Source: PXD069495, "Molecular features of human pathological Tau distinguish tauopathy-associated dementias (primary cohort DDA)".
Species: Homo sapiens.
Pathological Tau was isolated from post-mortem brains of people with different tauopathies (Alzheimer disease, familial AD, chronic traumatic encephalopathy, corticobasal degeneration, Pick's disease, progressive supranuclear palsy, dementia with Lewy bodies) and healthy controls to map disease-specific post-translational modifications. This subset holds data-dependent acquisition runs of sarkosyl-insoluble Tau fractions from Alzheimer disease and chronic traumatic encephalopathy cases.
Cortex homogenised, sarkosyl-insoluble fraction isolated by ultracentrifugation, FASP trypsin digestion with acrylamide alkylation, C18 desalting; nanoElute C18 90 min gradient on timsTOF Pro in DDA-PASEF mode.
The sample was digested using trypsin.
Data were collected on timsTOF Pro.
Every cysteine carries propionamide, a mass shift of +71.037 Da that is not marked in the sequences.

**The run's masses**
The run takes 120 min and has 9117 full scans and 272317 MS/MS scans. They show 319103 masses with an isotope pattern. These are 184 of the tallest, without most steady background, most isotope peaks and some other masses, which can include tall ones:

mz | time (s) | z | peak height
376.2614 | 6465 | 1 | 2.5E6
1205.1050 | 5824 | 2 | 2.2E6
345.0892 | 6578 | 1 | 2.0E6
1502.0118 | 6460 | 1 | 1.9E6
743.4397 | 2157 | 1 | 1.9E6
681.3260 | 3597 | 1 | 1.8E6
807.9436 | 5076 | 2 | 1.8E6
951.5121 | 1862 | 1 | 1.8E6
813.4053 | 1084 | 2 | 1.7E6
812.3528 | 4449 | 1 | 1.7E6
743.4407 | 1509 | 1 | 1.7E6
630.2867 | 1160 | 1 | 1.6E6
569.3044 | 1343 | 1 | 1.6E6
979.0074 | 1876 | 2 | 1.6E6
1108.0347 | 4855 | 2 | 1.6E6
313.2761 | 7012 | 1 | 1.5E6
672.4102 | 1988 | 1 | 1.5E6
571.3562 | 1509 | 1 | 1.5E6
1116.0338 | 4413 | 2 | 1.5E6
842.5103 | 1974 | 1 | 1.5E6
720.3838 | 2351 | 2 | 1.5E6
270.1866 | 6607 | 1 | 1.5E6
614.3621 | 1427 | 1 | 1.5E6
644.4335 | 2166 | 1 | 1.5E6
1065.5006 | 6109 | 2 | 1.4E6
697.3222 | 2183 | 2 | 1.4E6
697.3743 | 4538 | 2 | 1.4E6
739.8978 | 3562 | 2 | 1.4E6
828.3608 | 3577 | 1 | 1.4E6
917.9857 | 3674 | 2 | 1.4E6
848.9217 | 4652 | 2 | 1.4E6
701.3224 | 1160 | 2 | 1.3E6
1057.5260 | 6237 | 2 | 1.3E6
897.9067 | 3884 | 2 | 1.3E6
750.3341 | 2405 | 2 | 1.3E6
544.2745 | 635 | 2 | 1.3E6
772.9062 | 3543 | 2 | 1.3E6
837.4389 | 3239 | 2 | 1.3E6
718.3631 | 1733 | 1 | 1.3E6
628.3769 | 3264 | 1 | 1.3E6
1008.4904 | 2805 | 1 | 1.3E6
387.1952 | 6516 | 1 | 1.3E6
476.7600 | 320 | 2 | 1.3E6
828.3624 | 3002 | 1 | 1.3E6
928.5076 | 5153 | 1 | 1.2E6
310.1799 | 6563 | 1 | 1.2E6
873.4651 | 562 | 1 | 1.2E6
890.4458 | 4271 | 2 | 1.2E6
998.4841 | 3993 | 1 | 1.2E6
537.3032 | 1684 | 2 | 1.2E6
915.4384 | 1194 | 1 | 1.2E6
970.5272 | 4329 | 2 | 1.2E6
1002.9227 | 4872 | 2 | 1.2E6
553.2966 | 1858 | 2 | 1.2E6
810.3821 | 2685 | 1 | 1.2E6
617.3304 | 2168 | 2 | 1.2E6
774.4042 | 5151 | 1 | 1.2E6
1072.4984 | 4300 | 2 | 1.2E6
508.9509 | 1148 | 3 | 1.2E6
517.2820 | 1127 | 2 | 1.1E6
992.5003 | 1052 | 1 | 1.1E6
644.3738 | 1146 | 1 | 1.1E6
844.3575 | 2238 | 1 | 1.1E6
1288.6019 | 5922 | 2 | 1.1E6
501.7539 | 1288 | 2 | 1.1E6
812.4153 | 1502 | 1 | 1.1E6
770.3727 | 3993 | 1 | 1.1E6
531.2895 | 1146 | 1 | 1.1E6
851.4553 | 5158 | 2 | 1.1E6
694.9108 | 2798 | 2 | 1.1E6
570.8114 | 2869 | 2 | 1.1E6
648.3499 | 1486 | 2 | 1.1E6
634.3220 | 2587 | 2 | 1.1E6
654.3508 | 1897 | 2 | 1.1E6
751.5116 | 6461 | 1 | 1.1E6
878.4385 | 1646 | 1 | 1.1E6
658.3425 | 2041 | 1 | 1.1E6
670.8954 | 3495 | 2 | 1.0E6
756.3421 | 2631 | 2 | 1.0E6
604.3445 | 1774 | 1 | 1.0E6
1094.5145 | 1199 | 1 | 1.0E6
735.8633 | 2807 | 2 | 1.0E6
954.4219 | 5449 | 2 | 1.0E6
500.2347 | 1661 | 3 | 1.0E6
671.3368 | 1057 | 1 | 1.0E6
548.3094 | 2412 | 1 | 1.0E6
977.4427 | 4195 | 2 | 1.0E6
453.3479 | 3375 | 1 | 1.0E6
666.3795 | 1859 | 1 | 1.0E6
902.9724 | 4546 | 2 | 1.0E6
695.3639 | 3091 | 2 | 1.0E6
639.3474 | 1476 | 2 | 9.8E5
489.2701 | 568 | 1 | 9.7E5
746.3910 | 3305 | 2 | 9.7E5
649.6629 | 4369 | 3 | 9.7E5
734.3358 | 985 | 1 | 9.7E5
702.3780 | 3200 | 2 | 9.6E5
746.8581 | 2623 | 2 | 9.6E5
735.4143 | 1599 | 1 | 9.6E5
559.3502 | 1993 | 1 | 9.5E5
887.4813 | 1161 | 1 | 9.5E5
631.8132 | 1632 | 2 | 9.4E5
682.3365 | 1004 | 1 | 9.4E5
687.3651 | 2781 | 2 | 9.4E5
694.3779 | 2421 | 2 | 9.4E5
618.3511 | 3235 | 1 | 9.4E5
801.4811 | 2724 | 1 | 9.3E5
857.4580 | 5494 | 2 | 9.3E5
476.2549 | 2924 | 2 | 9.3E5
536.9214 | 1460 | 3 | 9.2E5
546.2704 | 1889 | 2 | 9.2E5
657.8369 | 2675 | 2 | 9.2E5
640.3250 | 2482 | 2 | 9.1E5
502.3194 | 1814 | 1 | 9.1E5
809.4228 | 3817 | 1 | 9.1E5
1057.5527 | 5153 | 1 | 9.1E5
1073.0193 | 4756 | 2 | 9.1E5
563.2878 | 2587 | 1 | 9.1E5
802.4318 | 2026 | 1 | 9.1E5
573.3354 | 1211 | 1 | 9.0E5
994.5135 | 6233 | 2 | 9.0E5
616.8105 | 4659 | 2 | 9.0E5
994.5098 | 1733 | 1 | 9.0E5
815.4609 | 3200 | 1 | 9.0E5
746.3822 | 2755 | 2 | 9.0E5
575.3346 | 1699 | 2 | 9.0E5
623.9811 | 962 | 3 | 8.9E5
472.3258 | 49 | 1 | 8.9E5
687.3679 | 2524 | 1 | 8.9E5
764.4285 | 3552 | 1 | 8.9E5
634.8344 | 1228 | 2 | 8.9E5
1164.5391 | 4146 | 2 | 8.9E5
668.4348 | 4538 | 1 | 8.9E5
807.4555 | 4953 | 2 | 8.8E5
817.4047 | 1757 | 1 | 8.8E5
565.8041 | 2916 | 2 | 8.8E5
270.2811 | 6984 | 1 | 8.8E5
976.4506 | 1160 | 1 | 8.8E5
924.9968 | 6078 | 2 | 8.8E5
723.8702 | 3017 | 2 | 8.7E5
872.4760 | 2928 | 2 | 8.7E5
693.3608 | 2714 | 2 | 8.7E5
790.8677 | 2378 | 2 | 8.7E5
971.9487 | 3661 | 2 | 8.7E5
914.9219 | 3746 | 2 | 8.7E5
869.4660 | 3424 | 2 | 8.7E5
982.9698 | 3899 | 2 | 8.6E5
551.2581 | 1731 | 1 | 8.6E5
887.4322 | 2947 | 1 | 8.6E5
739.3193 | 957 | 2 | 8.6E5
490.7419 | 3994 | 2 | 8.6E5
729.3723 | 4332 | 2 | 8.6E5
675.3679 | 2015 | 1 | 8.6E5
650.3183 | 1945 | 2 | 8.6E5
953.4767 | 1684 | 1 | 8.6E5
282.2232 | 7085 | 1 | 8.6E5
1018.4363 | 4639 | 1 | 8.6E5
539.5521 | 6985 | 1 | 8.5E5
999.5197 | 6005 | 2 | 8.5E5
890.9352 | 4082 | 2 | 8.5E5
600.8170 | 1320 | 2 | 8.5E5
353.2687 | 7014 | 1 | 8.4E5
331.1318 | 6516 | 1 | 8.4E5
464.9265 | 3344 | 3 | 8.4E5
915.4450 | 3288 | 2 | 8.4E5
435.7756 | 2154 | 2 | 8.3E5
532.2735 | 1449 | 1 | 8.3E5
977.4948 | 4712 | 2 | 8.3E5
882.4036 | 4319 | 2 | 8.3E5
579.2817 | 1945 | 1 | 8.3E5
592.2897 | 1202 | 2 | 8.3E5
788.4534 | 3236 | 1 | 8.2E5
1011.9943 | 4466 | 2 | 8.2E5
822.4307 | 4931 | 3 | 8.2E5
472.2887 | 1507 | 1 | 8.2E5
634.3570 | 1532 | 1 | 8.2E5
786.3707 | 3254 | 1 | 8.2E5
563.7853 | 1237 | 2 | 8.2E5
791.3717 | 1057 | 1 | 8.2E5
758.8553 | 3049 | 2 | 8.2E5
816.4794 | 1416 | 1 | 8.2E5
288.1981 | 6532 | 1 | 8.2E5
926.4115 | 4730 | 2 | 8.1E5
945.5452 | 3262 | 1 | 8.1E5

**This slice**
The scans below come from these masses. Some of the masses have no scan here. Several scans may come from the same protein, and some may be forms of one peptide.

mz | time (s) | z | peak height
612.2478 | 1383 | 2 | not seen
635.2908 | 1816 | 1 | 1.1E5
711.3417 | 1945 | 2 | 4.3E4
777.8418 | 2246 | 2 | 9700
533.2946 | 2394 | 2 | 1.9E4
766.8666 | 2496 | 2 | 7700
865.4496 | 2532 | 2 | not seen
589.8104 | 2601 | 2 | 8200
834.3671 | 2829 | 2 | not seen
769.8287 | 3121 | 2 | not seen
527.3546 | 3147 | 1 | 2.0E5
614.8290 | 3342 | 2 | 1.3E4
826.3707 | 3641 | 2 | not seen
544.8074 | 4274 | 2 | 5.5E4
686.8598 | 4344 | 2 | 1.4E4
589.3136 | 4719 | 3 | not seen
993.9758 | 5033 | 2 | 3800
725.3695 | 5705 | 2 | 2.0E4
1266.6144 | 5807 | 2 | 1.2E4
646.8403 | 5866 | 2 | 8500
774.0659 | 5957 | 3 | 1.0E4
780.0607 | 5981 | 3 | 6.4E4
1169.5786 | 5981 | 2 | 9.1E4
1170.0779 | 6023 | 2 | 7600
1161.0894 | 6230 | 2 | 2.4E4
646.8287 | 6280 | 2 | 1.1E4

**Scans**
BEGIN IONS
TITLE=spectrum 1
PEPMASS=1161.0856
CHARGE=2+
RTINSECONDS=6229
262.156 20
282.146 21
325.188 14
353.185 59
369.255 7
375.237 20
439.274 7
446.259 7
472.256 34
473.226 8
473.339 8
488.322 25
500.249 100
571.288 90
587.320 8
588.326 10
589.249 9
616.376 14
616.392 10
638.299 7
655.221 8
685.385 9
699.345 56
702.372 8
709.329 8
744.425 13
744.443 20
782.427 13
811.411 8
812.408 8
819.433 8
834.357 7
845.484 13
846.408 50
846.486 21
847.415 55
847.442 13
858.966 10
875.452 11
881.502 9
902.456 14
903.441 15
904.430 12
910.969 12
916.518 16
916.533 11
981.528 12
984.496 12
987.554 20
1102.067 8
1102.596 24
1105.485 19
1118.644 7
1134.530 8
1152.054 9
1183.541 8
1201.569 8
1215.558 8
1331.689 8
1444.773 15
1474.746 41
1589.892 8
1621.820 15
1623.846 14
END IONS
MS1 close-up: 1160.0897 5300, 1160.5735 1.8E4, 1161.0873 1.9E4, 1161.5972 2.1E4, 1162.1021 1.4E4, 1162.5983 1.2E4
What it could be: no confident match

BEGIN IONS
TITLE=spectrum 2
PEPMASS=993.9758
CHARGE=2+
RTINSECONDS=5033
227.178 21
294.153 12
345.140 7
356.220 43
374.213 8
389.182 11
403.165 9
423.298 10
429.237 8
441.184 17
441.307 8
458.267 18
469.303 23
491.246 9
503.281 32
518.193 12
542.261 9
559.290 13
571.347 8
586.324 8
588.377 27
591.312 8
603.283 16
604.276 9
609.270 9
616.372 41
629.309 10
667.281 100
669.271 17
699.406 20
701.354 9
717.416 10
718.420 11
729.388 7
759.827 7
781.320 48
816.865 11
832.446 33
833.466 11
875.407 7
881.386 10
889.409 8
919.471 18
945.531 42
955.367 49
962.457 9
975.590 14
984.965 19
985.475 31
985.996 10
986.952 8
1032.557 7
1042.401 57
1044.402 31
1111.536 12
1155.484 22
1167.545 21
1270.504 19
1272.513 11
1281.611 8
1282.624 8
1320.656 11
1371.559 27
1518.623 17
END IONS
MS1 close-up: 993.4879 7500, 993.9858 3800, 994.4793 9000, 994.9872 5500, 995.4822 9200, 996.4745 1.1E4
What it could be: {"LLELFTDLSCNPEM(ox)M(ox)K": 0.99}
Fragment annotation:
  227.178 b2
  294.153 y2
  356.220 b3
  441.184 y3
  441.307 a4
  469.303 b4
  588.377 a5
  603.283 y5-CH4SO
  616.372 b5
  667.281 y5
  699.406 b6-H2O
  717.416 b6
  759.827 y12++
  781.320 y6
  832.446 b7
  945.531 b8
  955.367 y7
  984.965 precursor-H2O++
  985.475 precursor-H2O++ isotope
  1032.557 b9
  1042.401 y8
  1155.484 y9
  1270.504 y10
  1320.656 b11
  1371.559 y11
  1518.623 y12

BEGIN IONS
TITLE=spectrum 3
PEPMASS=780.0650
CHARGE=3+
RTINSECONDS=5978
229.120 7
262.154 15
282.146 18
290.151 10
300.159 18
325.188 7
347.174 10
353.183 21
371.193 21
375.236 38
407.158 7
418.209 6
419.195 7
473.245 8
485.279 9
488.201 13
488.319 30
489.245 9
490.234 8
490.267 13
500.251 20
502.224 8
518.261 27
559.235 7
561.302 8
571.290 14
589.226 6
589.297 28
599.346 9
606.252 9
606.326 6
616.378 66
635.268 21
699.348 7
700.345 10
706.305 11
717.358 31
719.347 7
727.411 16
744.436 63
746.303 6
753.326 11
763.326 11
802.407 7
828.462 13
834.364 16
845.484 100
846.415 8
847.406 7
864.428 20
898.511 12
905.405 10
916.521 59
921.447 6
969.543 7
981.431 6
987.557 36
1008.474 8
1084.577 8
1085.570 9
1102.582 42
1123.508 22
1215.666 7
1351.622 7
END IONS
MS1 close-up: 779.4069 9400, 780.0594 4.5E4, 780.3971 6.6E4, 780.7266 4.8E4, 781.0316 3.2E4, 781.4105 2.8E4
What it could be: {"EVAAFAQFGSDLDAATQQLLSR": 0.99}
Fragment annotation:
  229.120 b2
  262.154 y2
  282.146 b3-H2O
  290.151 int AAF
  300.159 b3
  347.174 int FAQ
  353.183 b4-H2O
  371.193 b4
  375.236 y3
  407.158 int FGSD
  418.209 int AFAQ
  485.279 y9-H2O++
  488.319 y4
  490.267 a5
  500.251 b5-H2O
  518.261 b5
  561.302 a6
  571.290 b6-H2O
  589.297 b6
  599.346 y5-NH3
  616.378 y5
  699.348 b7-H2O
  717.358 b7
  727.411 y6-NH3
  744.436 y6
  802.407 y15-H2O++
  828.462 y7-NH3
  845.484 y7
  846.415 b8-H2O
  847.406 b8-NH3
  864.428 b8
  898.511 y8-H2O
  916.521 y8
  921.447 b9
  969.543 y9-H2O
  987.557 y9
  1008.474 b10
  1084.577 y10-H2O
  1085.570 y10-NH3
  1102.582 y10
  1123.508 b11
  1215.666 y11
  1351.622 b13

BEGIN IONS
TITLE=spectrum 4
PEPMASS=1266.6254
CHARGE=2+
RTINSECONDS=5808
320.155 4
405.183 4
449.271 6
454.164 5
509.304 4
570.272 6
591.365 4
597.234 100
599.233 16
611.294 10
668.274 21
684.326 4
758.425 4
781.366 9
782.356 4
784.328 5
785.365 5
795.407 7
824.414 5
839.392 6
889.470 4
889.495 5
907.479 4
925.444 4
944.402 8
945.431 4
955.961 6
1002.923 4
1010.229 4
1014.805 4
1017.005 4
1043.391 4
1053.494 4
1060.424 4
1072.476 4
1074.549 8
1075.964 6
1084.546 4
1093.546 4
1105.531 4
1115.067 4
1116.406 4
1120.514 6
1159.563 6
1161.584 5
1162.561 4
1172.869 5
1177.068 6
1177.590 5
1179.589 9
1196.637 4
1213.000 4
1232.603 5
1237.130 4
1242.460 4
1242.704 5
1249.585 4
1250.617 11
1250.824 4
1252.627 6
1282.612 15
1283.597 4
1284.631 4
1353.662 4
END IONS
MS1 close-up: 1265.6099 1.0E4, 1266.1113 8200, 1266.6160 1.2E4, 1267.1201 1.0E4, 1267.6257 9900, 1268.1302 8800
What it could be: {"YTIVVSATASDAAPLQYLAPYSGC": 0.90}
Fragment annotation:
  597.234 y5
  668.274 y6
  781.366 y7
  944.402 y8
  1072.476 y9
  1161.584 b12-H2O
  1179.589 b12
  1232.603 b13-H2O
  1250.617 b13
  1282.612 y11
  1353.662 y12

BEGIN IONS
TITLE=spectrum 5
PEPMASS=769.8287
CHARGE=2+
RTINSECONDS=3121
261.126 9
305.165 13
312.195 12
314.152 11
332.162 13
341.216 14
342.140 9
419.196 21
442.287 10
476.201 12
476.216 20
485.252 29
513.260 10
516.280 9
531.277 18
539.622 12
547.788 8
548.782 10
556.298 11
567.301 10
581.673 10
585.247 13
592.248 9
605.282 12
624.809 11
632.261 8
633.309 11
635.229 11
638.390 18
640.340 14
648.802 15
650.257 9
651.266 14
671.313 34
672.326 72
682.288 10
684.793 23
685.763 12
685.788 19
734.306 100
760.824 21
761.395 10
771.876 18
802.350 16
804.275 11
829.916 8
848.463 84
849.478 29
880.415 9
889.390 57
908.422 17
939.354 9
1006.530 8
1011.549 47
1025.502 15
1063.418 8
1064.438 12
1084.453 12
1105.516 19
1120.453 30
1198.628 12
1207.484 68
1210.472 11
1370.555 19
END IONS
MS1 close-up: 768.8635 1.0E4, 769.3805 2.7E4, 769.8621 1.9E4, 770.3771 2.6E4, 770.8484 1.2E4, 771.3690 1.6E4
What it could be: {"APYSGCSMGEYFR": 0.99}
Fragment annotation:
  261.126 int PY
  305.165 y2-NH3
  314.152 b3-H2O
  332.162 b3
  419.196 b4
  476.216 b5
  485.252 y3
  632.261 b6-H2O
  650.257 b6
  671.313 y5
  685.788 y11++
  734.306 y12++
  760.824 precursor-H2O++
  802.350 y6
  889.390 y7
  1063.418 y8
  1120.453 y9
  1207.484 y10
  1370.555 y11

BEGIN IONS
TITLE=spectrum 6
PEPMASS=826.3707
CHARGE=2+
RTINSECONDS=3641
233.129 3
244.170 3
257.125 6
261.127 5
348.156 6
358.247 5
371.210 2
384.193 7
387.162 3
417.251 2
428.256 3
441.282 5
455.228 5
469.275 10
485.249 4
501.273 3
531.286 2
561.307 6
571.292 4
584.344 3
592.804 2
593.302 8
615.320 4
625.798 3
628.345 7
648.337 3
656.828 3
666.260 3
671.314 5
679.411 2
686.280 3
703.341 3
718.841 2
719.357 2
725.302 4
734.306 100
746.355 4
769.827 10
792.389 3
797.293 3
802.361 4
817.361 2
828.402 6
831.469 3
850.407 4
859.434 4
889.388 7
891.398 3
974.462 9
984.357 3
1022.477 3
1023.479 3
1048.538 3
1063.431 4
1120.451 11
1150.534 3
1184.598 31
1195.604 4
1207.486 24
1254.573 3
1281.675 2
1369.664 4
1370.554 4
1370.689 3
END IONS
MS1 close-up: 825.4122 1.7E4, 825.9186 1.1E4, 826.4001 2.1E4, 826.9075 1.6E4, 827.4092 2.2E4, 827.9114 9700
Compared with scan 5, the neutral mass is about 113.08 Da heavier. Recurring here: that scan's y5, y6, y7, y8, y9, y10, y11 and y12++.
What it could be: {"LAPYSGCSMGEYFR": 0.99}
Fragment annotation:
  348.156 int PYS
  485.249 y3
  571.292 b6-H2O
  671.314 y5
  725.302 y12-H2O++
  734.306 y12++
  769.827 y13++
  802.361 y6
  817.361 precursor-H2O++
  889.388 y7
  1063.431 y8
  1120.451 y9
  1207.486 y10
  1370.554 y11

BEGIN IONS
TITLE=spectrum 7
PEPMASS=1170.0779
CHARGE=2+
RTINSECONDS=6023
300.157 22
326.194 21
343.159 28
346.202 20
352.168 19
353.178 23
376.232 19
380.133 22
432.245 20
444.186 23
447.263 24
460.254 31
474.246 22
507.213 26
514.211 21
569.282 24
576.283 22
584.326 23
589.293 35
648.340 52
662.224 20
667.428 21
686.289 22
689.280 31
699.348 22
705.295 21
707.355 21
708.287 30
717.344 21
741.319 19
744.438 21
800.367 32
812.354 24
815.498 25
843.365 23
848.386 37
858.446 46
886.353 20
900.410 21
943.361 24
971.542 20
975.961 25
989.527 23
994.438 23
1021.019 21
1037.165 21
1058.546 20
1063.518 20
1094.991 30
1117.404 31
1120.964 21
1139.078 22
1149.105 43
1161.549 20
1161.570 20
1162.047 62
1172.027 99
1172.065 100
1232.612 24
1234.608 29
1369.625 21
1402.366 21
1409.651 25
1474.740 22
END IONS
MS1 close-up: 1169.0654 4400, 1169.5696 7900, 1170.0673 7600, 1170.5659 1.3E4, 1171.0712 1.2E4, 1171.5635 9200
What it could be: {"ETDNEVRMRLLQFVTGTCR": 0.25, "EVAAFAQFGSDLDAATQQLLSR as its M+1 isotope": 0.10, "EVAAFAQFGSDLDAATQQLLSR(cit)": 0.05}
Fragment annotation (top candidate):
  707.355 y6
  1161.570 precursor-NH3++

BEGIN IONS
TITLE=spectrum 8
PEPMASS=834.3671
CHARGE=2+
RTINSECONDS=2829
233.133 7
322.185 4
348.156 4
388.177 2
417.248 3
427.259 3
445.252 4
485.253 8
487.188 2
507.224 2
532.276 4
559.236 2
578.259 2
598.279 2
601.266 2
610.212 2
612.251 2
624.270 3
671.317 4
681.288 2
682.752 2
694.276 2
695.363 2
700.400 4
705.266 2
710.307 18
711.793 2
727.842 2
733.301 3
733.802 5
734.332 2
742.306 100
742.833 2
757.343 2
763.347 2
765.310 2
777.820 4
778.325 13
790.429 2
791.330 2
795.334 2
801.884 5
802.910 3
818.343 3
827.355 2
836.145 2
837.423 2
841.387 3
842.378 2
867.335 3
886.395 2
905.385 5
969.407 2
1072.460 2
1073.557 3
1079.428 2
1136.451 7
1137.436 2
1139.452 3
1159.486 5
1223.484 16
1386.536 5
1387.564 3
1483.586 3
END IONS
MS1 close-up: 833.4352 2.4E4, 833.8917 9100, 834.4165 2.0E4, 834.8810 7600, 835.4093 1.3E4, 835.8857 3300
Against scan 6, the neutral mass is about 15.99 Da heavier. Recurring here: scan 6's y3 and y5. Moved by the same mass: that scan's y6 to 818.343, y7 to 905.385, y8 to 1079.428, y9 to 1136.451, y10 to 1223.484.
What it could be: {"LAPYSGCSM(ox)GEYFR": 0.99}
Fragment annotation:
  322.185 y2
  348.156 int PYS
  417.248 a4
  445.252 b4
  485.253 y3
  532.276 b5
  612.251 y10++
  671.317 y5
  710.307 y12-CH4SO++
  733.301 y12-H2O++
  733.802 y12-NH3++
  742.306 y12++
  763.347 b7
  777.820 y13++
  818.343 y6
  841.387 y7-CH4SO
  905.385 y7
  1072.460 y9-CH4SO
  1079.428 y8
  1136.451 y9
  1159.486 y10-CH4SO
  1223.484 y10
  1386.536 y11
  1483.586 y12

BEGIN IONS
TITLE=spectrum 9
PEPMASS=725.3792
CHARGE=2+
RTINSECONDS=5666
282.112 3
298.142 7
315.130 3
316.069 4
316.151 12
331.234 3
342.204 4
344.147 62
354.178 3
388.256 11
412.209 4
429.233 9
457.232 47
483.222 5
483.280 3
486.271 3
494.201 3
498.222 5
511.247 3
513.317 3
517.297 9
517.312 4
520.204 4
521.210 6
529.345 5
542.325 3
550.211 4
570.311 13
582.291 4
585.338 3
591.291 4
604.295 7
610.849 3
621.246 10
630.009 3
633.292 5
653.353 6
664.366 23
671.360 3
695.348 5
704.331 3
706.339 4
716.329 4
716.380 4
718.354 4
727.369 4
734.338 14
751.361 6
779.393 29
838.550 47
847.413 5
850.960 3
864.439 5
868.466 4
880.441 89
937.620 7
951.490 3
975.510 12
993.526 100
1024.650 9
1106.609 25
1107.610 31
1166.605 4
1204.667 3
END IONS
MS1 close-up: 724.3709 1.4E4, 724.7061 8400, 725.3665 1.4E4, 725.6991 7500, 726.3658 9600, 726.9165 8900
What it could be: {"DDLLLTDFEGALK": 0.99}
Fragment annotation:
  316.151 a3
  331.234 y3
  342.204 int DLL
  344.147 b3
  388.256 y4
  429.233 a4
  457.232 b4
  517.297 y5
  570.311 b5
  653.353 b6-H2O
  664.366 y6
  671.360 b6
  779.393 y7
  880.441 y8
  975.510 y9-H2O
  993.526 y9
  1106.609 y10
  1107.610 y10 isotope

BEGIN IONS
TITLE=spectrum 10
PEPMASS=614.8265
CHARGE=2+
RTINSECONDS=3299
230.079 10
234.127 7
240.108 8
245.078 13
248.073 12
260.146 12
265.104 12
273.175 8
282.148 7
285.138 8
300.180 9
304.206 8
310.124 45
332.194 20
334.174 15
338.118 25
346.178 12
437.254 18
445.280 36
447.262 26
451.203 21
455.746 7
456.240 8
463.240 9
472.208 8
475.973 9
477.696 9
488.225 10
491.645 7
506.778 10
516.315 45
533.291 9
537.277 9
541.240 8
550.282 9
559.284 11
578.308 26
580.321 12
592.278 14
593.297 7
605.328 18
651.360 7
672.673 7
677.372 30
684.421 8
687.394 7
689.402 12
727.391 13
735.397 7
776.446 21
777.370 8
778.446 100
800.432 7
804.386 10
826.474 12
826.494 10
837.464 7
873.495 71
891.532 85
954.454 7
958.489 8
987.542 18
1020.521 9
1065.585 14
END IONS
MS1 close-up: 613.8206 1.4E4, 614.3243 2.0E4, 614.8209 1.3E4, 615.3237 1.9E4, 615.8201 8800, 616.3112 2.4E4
What it could be: {"YCIYVAIGQK": 0.99}
Fragment annotation:
  310.124 a2
  332.194 y3
  334.174 int YVA
  338.118 b2
  445.280 y4
  447.262 int IYVA
  451.203 b3
  516.315 y5
  533.291 y9++
  778.446 y7
  891.532 y8
  1065.585 y9

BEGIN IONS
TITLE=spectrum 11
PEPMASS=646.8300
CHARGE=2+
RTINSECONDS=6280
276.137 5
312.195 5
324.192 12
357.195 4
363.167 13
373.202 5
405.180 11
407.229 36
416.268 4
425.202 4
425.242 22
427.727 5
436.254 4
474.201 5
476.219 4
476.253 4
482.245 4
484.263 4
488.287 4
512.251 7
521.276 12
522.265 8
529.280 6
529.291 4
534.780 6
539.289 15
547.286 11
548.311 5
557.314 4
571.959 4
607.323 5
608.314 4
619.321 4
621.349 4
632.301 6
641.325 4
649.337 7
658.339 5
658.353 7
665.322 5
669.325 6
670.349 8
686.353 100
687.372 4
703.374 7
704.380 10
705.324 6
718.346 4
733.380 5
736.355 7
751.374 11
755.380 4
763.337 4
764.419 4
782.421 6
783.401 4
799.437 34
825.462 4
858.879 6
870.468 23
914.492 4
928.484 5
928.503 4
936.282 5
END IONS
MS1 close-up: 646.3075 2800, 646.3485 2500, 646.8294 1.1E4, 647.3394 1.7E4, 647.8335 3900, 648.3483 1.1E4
What it could be: {"(pyro)-EIVTNFLAGFEA": 0.75}
Fragment annotation:
  276.137 int AGF
  324.192 b3
  363.167 int TNF
  405.180 y4-H2O
  407.229 b4-H2O
  425.242 b4
  476.219 y5-H2O
  476.253 int TNFL
  521.276 b5-H2O
  522.265 b5-NH3
  539.289 b5
  658.353 a6
  669.325 b6-NH3
  686.353 b6
  782.421 b7-NH3
  799.437 b7
  870.468 b8

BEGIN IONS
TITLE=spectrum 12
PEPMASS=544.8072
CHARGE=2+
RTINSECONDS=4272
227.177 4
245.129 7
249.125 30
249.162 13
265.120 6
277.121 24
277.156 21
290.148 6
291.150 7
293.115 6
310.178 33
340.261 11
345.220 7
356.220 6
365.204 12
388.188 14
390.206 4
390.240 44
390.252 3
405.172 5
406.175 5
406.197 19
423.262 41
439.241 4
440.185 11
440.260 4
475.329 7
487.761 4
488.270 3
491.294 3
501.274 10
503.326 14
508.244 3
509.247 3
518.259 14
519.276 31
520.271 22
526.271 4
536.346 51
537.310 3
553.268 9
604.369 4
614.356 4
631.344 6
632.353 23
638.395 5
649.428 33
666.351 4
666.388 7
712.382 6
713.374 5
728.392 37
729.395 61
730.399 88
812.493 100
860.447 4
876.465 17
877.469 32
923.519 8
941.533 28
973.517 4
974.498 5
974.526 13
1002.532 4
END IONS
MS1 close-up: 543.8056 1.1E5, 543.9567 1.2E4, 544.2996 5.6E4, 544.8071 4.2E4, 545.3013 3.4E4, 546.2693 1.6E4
What it could be: {"FEYILLYK": 0.99}
Fragment annotation:
  249.125 a2
  277.121 b2
  310.178 y2
  340.261 int ILL
  388.188 int EYI-H2O
  390.240 int YIL
  406.197 int EYI
  423.262 y3
  440.185 b3
  503.326 int YILL
  536.346 y4
  553.268 b4
  649.428 y5
  666.351 b5
  812.493 y6
  923.519 y7-H2O
  941.533 y7

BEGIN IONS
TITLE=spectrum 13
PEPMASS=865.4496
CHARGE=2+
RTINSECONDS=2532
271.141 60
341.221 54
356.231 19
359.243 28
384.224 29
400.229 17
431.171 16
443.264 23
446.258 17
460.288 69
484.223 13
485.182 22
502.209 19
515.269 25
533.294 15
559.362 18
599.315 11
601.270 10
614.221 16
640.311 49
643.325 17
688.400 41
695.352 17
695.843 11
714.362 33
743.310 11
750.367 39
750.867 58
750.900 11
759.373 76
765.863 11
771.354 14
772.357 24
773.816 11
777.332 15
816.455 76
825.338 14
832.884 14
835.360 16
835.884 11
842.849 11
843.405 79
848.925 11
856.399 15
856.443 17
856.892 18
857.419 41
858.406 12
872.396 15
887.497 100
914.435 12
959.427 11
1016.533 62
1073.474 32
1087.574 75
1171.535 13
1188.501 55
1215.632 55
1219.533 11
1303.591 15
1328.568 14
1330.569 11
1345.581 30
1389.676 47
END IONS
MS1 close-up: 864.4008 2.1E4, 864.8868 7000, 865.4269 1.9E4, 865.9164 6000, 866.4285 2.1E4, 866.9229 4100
What it could be: {"VIQCQAEAQEVTIAR": 0.99}
Fragment annotation:
  341.221 b3
  359.243 y3
  431.171 int QCQ
  443.264 y4-NH3
  460.288 y4
  502.209 int QCQA
  515.269 b4
  559.362 y5
  599.315 y11-H2O++
  643.325 b5
  688.400 y6
  695.352 y12++
  714.362 b6
  750.367 y13-H2O++
  750.867 y13-NH3++
  759.373 y13++
  816.455 y7
  843.405 b7
  856.443 precursor-H2O++
  887.497 y8
  914.435 b8
  1016.533 y9
  1087.574 y10
  1171.535 b10
  1215.632 y11
  1389.676 y12

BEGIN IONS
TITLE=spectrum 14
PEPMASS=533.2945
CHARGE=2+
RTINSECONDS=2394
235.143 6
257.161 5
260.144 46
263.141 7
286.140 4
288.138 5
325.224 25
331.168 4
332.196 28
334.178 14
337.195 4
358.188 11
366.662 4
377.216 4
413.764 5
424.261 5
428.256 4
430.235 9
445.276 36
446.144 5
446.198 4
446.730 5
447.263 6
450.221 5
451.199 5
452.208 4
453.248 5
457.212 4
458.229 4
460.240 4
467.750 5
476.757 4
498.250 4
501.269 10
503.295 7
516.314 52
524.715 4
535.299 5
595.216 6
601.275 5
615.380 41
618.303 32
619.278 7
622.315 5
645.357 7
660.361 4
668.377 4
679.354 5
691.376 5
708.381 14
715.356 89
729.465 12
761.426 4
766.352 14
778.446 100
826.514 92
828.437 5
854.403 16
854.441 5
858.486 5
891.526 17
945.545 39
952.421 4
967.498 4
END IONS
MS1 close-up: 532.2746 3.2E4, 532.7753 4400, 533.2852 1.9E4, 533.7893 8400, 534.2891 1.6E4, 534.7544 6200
Relative to scan 10, the neutral mass is about 163.06 Da lighter. The peaks in common include scan 10's y3, y4, y5, y7 and y8. Shifted by that mass: that scan's b3 to 288.138 (b2 here).
What it could be: {"CIYVAIGQK": 0.99}
Fragment annotation:
  257.161 y2-H2O
  260.144 a2
  288.138 b2
  332.196 y3
  334.178 int YVA
  428.256 y4-NH3
  445.276 y4
  447.263 int IYVA
  451.199 b3
  516.314 y5
  615.380 y6
  761.426 y7-NH3
  778.446 y7
  891.526 y8

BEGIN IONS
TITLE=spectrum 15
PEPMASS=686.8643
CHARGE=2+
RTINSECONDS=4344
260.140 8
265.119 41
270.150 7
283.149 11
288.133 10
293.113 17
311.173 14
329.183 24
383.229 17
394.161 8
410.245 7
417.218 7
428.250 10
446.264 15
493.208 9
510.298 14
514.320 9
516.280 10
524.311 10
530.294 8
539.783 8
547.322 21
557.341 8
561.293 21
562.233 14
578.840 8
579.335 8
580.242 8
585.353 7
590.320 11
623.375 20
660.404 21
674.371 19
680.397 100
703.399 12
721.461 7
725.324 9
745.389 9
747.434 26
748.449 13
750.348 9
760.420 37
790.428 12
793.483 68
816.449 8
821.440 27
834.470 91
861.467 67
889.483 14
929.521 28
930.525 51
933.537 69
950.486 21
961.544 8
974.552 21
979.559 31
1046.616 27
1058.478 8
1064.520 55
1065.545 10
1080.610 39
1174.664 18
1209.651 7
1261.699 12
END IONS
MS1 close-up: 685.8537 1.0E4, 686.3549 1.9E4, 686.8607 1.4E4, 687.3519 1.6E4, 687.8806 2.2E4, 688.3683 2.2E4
What it could be: {"YETWIGIYTVK": 0.99}
Fragment annotation:
  265.119 a2
  293.113 b2
  394.161 b3
  510.298 y4
  562.233 b4-H2O
  580.242 b4
  623.375 y5
  680.397 y6
  750.348 b6
  793.483 y7
  961.544 y8-H2O
  979.559 y8
  1080.610 y9
  1209.651 y10

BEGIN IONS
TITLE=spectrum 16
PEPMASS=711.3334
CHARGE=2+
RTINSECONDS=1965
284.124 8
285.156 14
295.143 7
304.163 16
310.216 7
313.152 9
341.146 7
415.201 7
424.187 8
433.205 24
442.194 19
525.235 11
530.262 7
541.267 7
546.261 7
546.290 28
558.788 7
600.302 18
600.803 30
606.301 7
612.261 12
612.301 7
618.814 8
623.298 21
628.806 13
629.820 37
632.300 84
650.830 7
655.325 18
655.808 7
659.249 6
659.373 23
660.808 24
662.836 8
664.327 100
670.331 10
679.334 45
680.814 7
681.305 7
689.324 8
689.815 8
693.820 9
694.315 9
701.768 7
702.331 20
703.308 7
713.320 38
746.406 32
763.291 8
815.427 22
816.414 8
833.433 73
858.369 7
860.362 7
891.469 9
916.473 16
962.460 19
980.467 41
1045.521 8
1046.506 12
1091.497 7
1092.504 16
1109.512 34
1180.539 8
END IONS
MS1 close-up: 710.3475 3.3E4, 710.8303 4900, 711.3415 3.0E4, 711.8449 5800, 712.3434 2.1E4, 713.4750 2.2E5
What it could be: {"TGT(-h2o)AEM(ox)SSILEER": 0.75, "T(-h2o)GTAEM(ox)SSILEER": 0.10}
Same sequence; the site is what is uncertain.
Fragment annotation (top candidate):
  284.124 int T(-h2o)AE
  285.156 a4
  295.143 b4-H2O
  304.163 y2
  313.152 b4
  341.146 int GT(-h2o)AE
  415.201 y3-H2O
  424.187 b5-H2O
  433.205 y3
  442.194 b5
  546.261 y9-H2O++
  546.290 y4
  600.302 y11-CH4SO++
  612.261 b7-CH4SO
  623.298 y11-H2O++
  628.806 y12-CH4SO++
  632.300 y11++
  659.373 y5
  660.808 y12++
  679.334 precursor-CH4SO++
  702.331 precursor-H2O++
  746.406 y6
  763.291 b8
  815.427 y7-H2O
  816.414 y7-NH3
  833.433 y7
  858.369 b9-H2O
  916.473 y8-CH4SO
  962.460 y8-H2O
  980.467 y8
  1045.521 y9-CH4SO
  1091.497 y9-H2O
  1092.504 y9-NH3
  1109.512 y9
  1180.539 y10

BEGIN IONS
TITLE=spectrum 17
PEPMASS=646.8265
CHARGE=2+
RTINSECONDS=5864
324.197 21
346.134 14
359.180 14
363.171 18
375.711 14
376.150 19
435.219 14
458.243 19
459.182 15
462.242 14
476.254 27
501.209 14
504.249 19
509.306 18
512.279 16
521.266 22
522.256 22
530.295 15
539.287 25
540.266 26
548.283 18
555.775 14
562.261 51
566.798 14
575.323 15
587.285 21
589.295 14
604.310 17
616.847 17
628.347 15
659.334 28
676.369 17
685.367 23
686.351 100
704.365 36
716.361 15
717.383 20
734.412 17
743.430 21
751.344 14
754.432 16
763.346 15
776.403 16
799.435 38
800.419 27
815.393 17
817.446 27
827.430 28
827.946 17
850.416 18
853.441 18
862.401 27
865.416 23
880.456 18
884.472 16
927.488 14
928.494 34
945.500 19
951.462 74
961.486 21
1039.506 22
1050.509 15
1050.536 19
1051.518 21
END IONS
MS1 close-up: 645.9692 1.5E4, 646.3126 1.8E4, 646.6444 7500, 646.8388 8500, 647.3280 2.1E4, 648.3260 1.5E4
What it could be: {"EIVTNFLAGFE(-h2o)A": 0.85}
Fragment annotation:
  324.197 b3-H2O
  363.171 int TNF
  476.254 int TNFL
  539.287 b5-H2O
  540.266 b5-NH3
  589.295 y6
  676.369 a6
  686.351 b6-H2O
  704.365 b6
  799.435 b7-H2O
  800.419 b7-NH3
  817.446 b7
  850.416 y8
  927.488 b9-H2O
  928.494 b9-NH3
  945.500 b9
  951.462 y9
  1050.536 y10

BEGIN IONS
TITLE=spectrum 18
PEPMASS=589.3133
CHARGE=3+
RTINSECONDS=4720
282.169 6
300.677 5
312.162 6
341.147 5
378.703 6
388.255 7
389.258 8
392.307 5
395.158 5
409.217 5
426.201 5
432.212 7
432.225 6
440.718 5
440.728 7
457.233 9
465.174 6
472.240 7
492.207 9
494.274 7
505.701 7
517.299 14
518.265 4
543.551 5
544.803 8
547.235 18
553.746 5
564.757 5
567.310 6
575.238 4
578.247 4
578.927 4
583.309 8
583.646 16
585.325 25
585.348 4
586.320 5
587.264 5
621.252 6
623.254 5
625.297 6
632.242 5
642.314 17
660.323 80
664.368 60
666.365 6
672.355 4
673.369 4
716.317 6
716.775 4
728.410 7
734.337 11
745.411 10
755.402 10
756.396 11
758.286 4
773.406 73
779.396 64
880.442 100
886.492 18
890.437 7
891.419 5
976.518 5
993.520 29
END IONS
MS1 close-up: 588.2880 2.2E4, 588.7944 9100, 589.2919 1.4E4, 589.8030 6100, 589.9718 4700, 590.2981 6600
Relative to scan 9, the neutral mass is about 316.17 Da heavier. The peaks in common include scan 9's y4, y5, y6, y7, y8 and y9. Shifted by that mass: that scan's b3 to 660.323 (b6 here), b4 to 773.406 (b7 here), b5 to 886.492 (b8 here).
What it could be: {"TSKDDLLLTDFEGALK": 0.99}
Fragment annotation:
  388.255 y4
  432.212 b4
  440.728 y8++
  457.233 int DDLL
  472.240 int KDDL
  494.274 b9++
  517.299 y5
  544.803 y10-H2O++
  547.235 b5
  583.309 precursor-H2O+++
  583.646 precursor-NH3+++
  642.314 b6-H2O
  660.323 b6
  664.368 y6
  745.411 a7
  755.402 b7-H2O
  773.406 b7
  779.396 y7
  880.442 y8
  886.492 b8
  993.520 y9

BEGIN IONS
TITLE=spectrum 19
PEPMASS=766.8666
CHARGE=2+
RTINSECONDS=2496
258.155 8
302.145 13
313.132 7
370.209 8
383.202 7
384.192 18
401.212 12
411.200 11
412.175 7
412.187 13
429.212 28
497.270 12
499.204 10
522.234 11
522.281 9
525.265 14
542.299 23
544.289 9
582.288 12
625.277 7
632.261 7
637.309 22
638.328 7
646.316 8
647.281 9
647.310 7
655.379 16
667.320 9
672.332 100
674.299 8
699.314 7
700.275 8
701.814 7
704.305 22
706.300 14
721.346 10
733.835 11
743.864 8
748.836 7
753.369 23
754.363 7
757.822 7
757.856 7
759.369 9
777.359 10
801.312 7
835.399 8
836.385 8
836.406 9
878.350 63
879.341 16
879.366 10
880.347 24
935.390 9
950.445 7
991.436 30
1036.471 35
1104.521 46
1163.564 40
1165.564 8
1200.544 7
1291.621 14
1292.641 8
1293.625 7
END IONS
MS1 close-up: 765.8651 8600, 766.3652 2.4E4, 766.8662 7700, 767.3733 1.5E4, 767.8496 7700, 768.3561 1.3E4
What it could be: {"SGANVLICGPN(deam)GCGK": 0.80}
Fragment annotation:
  401.212 a5
  411.200 b5-H2O
  412.187 b5-NH3
  429.212 b5
  525.265 b6-NH3
  542.299 b6
  647.281 y6
  655.379 b7
  704.305 y7
  757.856 precursor-H2O++
  878.350 y8
  991.436 y9
  1104.521 y10

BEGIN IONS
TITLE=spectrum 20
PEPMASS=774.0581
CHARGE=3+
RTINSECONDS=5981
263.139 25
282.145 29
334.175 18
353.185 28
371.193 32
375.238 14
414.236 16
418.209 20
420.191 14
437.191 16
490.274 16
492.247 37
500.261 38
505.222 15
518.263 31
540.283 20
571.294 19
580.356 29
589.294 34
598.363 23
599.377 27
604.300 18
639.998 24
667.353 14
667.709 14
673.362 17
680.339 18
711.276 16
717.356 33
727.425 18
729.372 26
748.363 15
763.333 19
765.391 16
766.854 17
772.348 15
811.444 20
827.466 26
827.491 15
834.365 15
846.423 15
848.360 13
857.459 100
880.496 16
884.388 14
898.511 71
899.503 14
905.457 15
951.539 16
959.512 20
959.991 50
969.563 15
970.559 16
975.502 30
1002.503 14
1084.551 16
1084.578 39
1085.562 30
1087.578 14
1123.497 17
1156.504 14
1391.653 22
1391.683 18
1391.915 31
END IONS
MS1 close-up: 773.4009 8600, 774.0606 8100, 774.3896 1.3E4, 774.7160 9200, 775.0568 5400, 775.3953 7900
What it could be: {"EVAAFAQFGSDLDAATQQLLS(-h2o)R": 0.25, "EVAAFAQFGSDLDAAT(-h2o)QQLLSR": 0.05}
Same sequence; the site is what is uncertain.
Fragment annotation (top candidate):
  282.145 b3-H2O
  353.185 b4-H2O
  371.193 b4
  414.236 y7++
  418.209 int AFAQ
  420.191 int QFGS
  518.263 b5
  571.294 b6-H2O
  580.356 y5-H2O
  589.294 b6
  598.363 y5
  717.356 b7
  827.466 y7
  846.423 b8-H2O
  880.496 y8-H2O
  898.511 y8
  951.539 y9-H2O
  969.563 y9
  970.559 y9 isotope
  975.502 y18++
  1002.503 y19-NH3++
  1084.578 y10
  1123.497 b11

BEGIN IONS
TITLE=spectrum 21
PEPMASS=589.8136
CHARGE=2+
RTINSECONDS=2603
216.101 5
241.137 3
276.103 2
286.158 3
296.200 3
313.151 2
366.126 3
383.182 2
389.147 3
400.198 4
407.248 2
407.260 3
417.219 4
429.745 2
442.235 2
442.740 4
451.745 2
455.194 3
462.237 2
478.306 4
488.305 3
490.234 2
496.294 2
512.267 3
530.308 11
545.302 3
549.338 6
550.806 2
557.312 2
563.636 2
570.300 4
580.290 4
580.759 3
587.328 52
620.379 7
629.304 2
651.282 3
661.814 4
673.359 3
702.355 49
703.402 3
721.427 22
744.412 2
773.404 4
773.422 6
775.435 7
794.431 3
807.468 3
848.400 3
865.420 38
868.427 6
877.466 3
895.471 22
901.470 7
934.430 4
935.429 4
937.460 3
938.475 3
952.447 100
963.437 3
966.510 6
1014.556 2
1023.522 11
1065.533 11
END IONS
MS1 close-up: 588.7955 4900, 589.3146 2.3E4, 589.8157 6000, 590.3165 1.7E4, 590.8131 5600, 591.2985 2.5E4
What it could be: {"LLSYDGLNQR": 0.99}
Fragment annotation:
  296.200 b3-H2O
  400.198 y3-NH3
  417.219 y3
  530.308 y4
  570.300 y5-NH3
  587.328 y5
  702.355 y6
  848.400 y7-NH3
  865.420 y7
  934.430 y8-H2O
  935.429 y8-NH3
  952.447 y8
  1065.533 y9

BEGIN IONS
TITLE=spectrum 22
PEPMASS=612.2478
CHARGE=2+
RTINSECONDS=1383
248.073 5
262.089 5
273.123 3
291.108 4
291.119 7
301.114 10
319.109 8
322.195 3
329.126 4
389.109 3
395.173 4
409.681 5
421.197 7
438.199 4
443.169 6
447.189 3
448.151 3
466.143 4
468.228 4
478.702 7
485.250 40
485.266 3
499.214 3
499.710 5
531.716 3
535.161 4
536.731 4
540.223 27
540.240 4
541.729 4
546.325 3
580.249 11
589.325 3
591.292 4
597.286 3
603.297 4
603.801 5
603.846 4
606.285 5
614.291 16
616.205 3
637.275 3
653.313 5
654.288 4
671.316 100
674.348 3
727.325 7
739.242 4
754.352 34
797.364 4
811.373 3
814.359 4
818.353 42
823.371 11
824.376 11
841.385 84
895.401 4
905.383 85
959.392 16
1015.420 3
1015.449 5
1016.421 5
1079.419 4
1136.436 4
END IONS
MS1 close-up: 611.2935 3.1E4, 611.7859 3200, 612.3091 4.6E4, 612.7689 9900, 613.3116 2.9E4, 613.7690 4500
Relative to scan 8, the neutral mass is about 444.24 Da lighter. The peaks in common include scan 8's y3, y5, y6, y7, y8 and y9. Shifted by that mass: that scan's b7 to 319.109 (b3 here).
What it could be: {"SGCSM(ox)GEYFR": 0.99}
Fragment annotation:
  291.108 a3
  319.109 b3
  409.681 y6++
  466.143 int GCSM(ox)
  468.228 y3-NH3
  485.250 y3
  535.161 b5-H2O
  540.223 y8++
  580.249 precursor-CH4SO++
  614.291 y4
  653.313 y5-H2O
  654.288 y5-NH3
  671.316 y5
  739.242 b7
  754.352 y6-CH4SO
  818.353 y6
  841.385 y7-CH4SO
  905.383 y7
  1079.419 y8
  1136.436 y9

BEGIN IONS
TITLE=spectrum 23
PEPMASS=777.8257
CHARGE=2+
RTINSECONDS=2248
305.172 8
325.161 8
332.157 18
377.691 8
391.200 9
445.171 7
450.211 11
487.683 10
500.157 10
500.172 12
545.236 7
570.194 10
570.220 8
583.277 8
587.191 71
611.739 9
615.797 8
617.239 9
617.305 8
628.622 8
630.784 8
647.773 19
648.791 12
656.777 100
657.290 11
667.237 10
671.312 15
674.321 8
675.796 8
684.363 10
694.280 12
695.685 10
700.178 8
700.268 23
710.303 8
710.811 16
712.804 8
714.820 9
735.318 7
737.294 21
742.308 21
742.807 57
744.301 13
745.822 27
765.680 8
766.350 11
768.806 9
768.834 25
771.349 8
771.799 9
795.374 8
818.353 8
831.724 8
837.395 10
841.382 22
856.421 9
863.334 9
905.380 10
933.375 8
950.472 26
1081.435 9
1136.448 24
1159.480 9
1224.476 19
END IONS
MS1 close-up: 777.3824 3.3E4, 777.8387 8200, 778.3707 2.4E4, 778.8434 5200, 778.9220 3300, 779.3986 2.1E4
Compared with scan 5, this peptide measures about 15.99 Da heavier. The peaks in common include scan 5's b3 and y5. Shifted by that mass, divided by the ion's charge: that scan's y6 to 818.353, y7 to 905.380, y9 to 1136.448, y12++ to 742.308.
What it could be: {"APYSGCSM(ox)GEYFR": 0.85}
Fragment annotation:
  332.157 b3
  671.312 y5
  710.303 y12-CH4SO++
  737.294 b7
  742.308 y12++
  745.822 precursor-CH4SO++
  768.806 precursor-H2O++
  818.353 y6
  841.382 y7-CH4SO
  905.380 y7
  1136.448 y9
  1159.480 y10-CH4SO

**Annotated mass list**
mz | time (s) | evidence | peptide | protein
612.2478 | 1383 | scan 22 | SGCSM(ox)GEYFR | ATP5F1A
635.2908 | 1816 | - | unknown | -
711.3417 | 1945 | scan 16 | TGT(-h2o)AEM(ox)SSILEER (site uncertain) | ATP5F1A
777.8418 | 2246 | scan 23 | APYSGCSM(ox)GEYFR | ATP5F1A
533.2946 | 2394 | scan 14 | CIYVAIGQK | ATP5F1A
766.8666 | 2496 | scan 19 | SGANVLICGPN(deam)GCGK (uncertain) | ABCD3, if the peptide is right
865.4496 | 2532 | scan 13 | VIQCQAEAQEVTIAR | BROX
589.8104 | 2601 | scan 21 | LLSYDGLNQR | EPDR1
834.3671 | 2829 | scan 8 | LAPYSGCSM(ox)GEYFR | ATP5F1A
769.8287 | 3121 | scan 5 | APYSGCSMGEYFR | ATP5F1A
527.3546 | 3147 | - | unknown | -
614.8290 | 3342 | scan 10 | YCIYVAIGQK | ATP5F1A
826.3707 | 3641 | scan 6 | LAPYSGCSMGEYFR | ATP5F1A
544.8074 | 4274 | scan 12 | FEYILLYK | EPDR1
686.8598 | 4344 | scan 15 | YETWIGIYTVK | EPDR1
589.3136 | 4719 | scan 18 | TSKDDLLLTDFEGALK | RABGAP1
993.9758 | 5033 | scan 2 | LLELFTDLSCNPEM(ox)M(ox)K | BROX
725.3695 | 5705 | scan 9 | DDLLLTDFEGALK | RABGAP1
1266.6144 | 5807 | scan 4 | YTIVVSATASDAAPLQYLAPYSGC | ATP5F1A
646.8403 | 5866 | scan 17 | EIVTNFLAGFE(-h2o)A | ATP5F1A
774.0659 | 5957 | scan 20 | EVAAFAQFGSDLDAATQQLLS(-h2o)R (only a guess) | ATP5F1A, if the peptide is right
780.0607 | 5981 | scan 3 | EVAAFAQFGSDLDAATQQLLSR | ATP5F1A
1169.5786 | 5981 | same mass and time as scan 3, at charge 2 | EVAAFAQFGSDLDAATQQLLSR | ATP5F1A
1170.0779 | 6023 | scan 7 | ETDNEVRMRLLQFVTGTCR (only a guess) | -
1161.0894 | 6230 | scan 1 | unknown | -
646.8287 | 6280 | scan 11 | (pyro)-EIVTNFLAGFEA (uncertain) | ATP5F1A, if the peptide is right

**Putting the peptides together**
- Scans 2 and 13: 2 peptides of BRO1 domain-containing protein BROX (BROX, Q5VW32). These scans cover residues 43-58 and 184-198 of its 411 residues.
- Scans 3, 4, 5, 6, 8, 10, 14, 16, 17, 22 and 23: 9 peptides of ATP synthase F(1) complex subunit alpha, mitochondrial (ATP5F1A, P25705). These scans cover residues 46-58, 243-252, 271-301, 442-463 and 542-553 of its 553 residues. Scans 11 and 20 may belong here too.
- Scans 9 and 18: 2 peptides of Rab GTPase-activating protein 1 (RABGAP1, Q9Y3P9). These scans cover residues 766-781 of its 1069 residues.
- Scans 12, 15 and 21: 3 peptides of Mammalian ependymin-related protein 1 (EPDR1, Q9UM22). These scans cover residues 66-75, 92-99 and 160-170 of its 224 residues.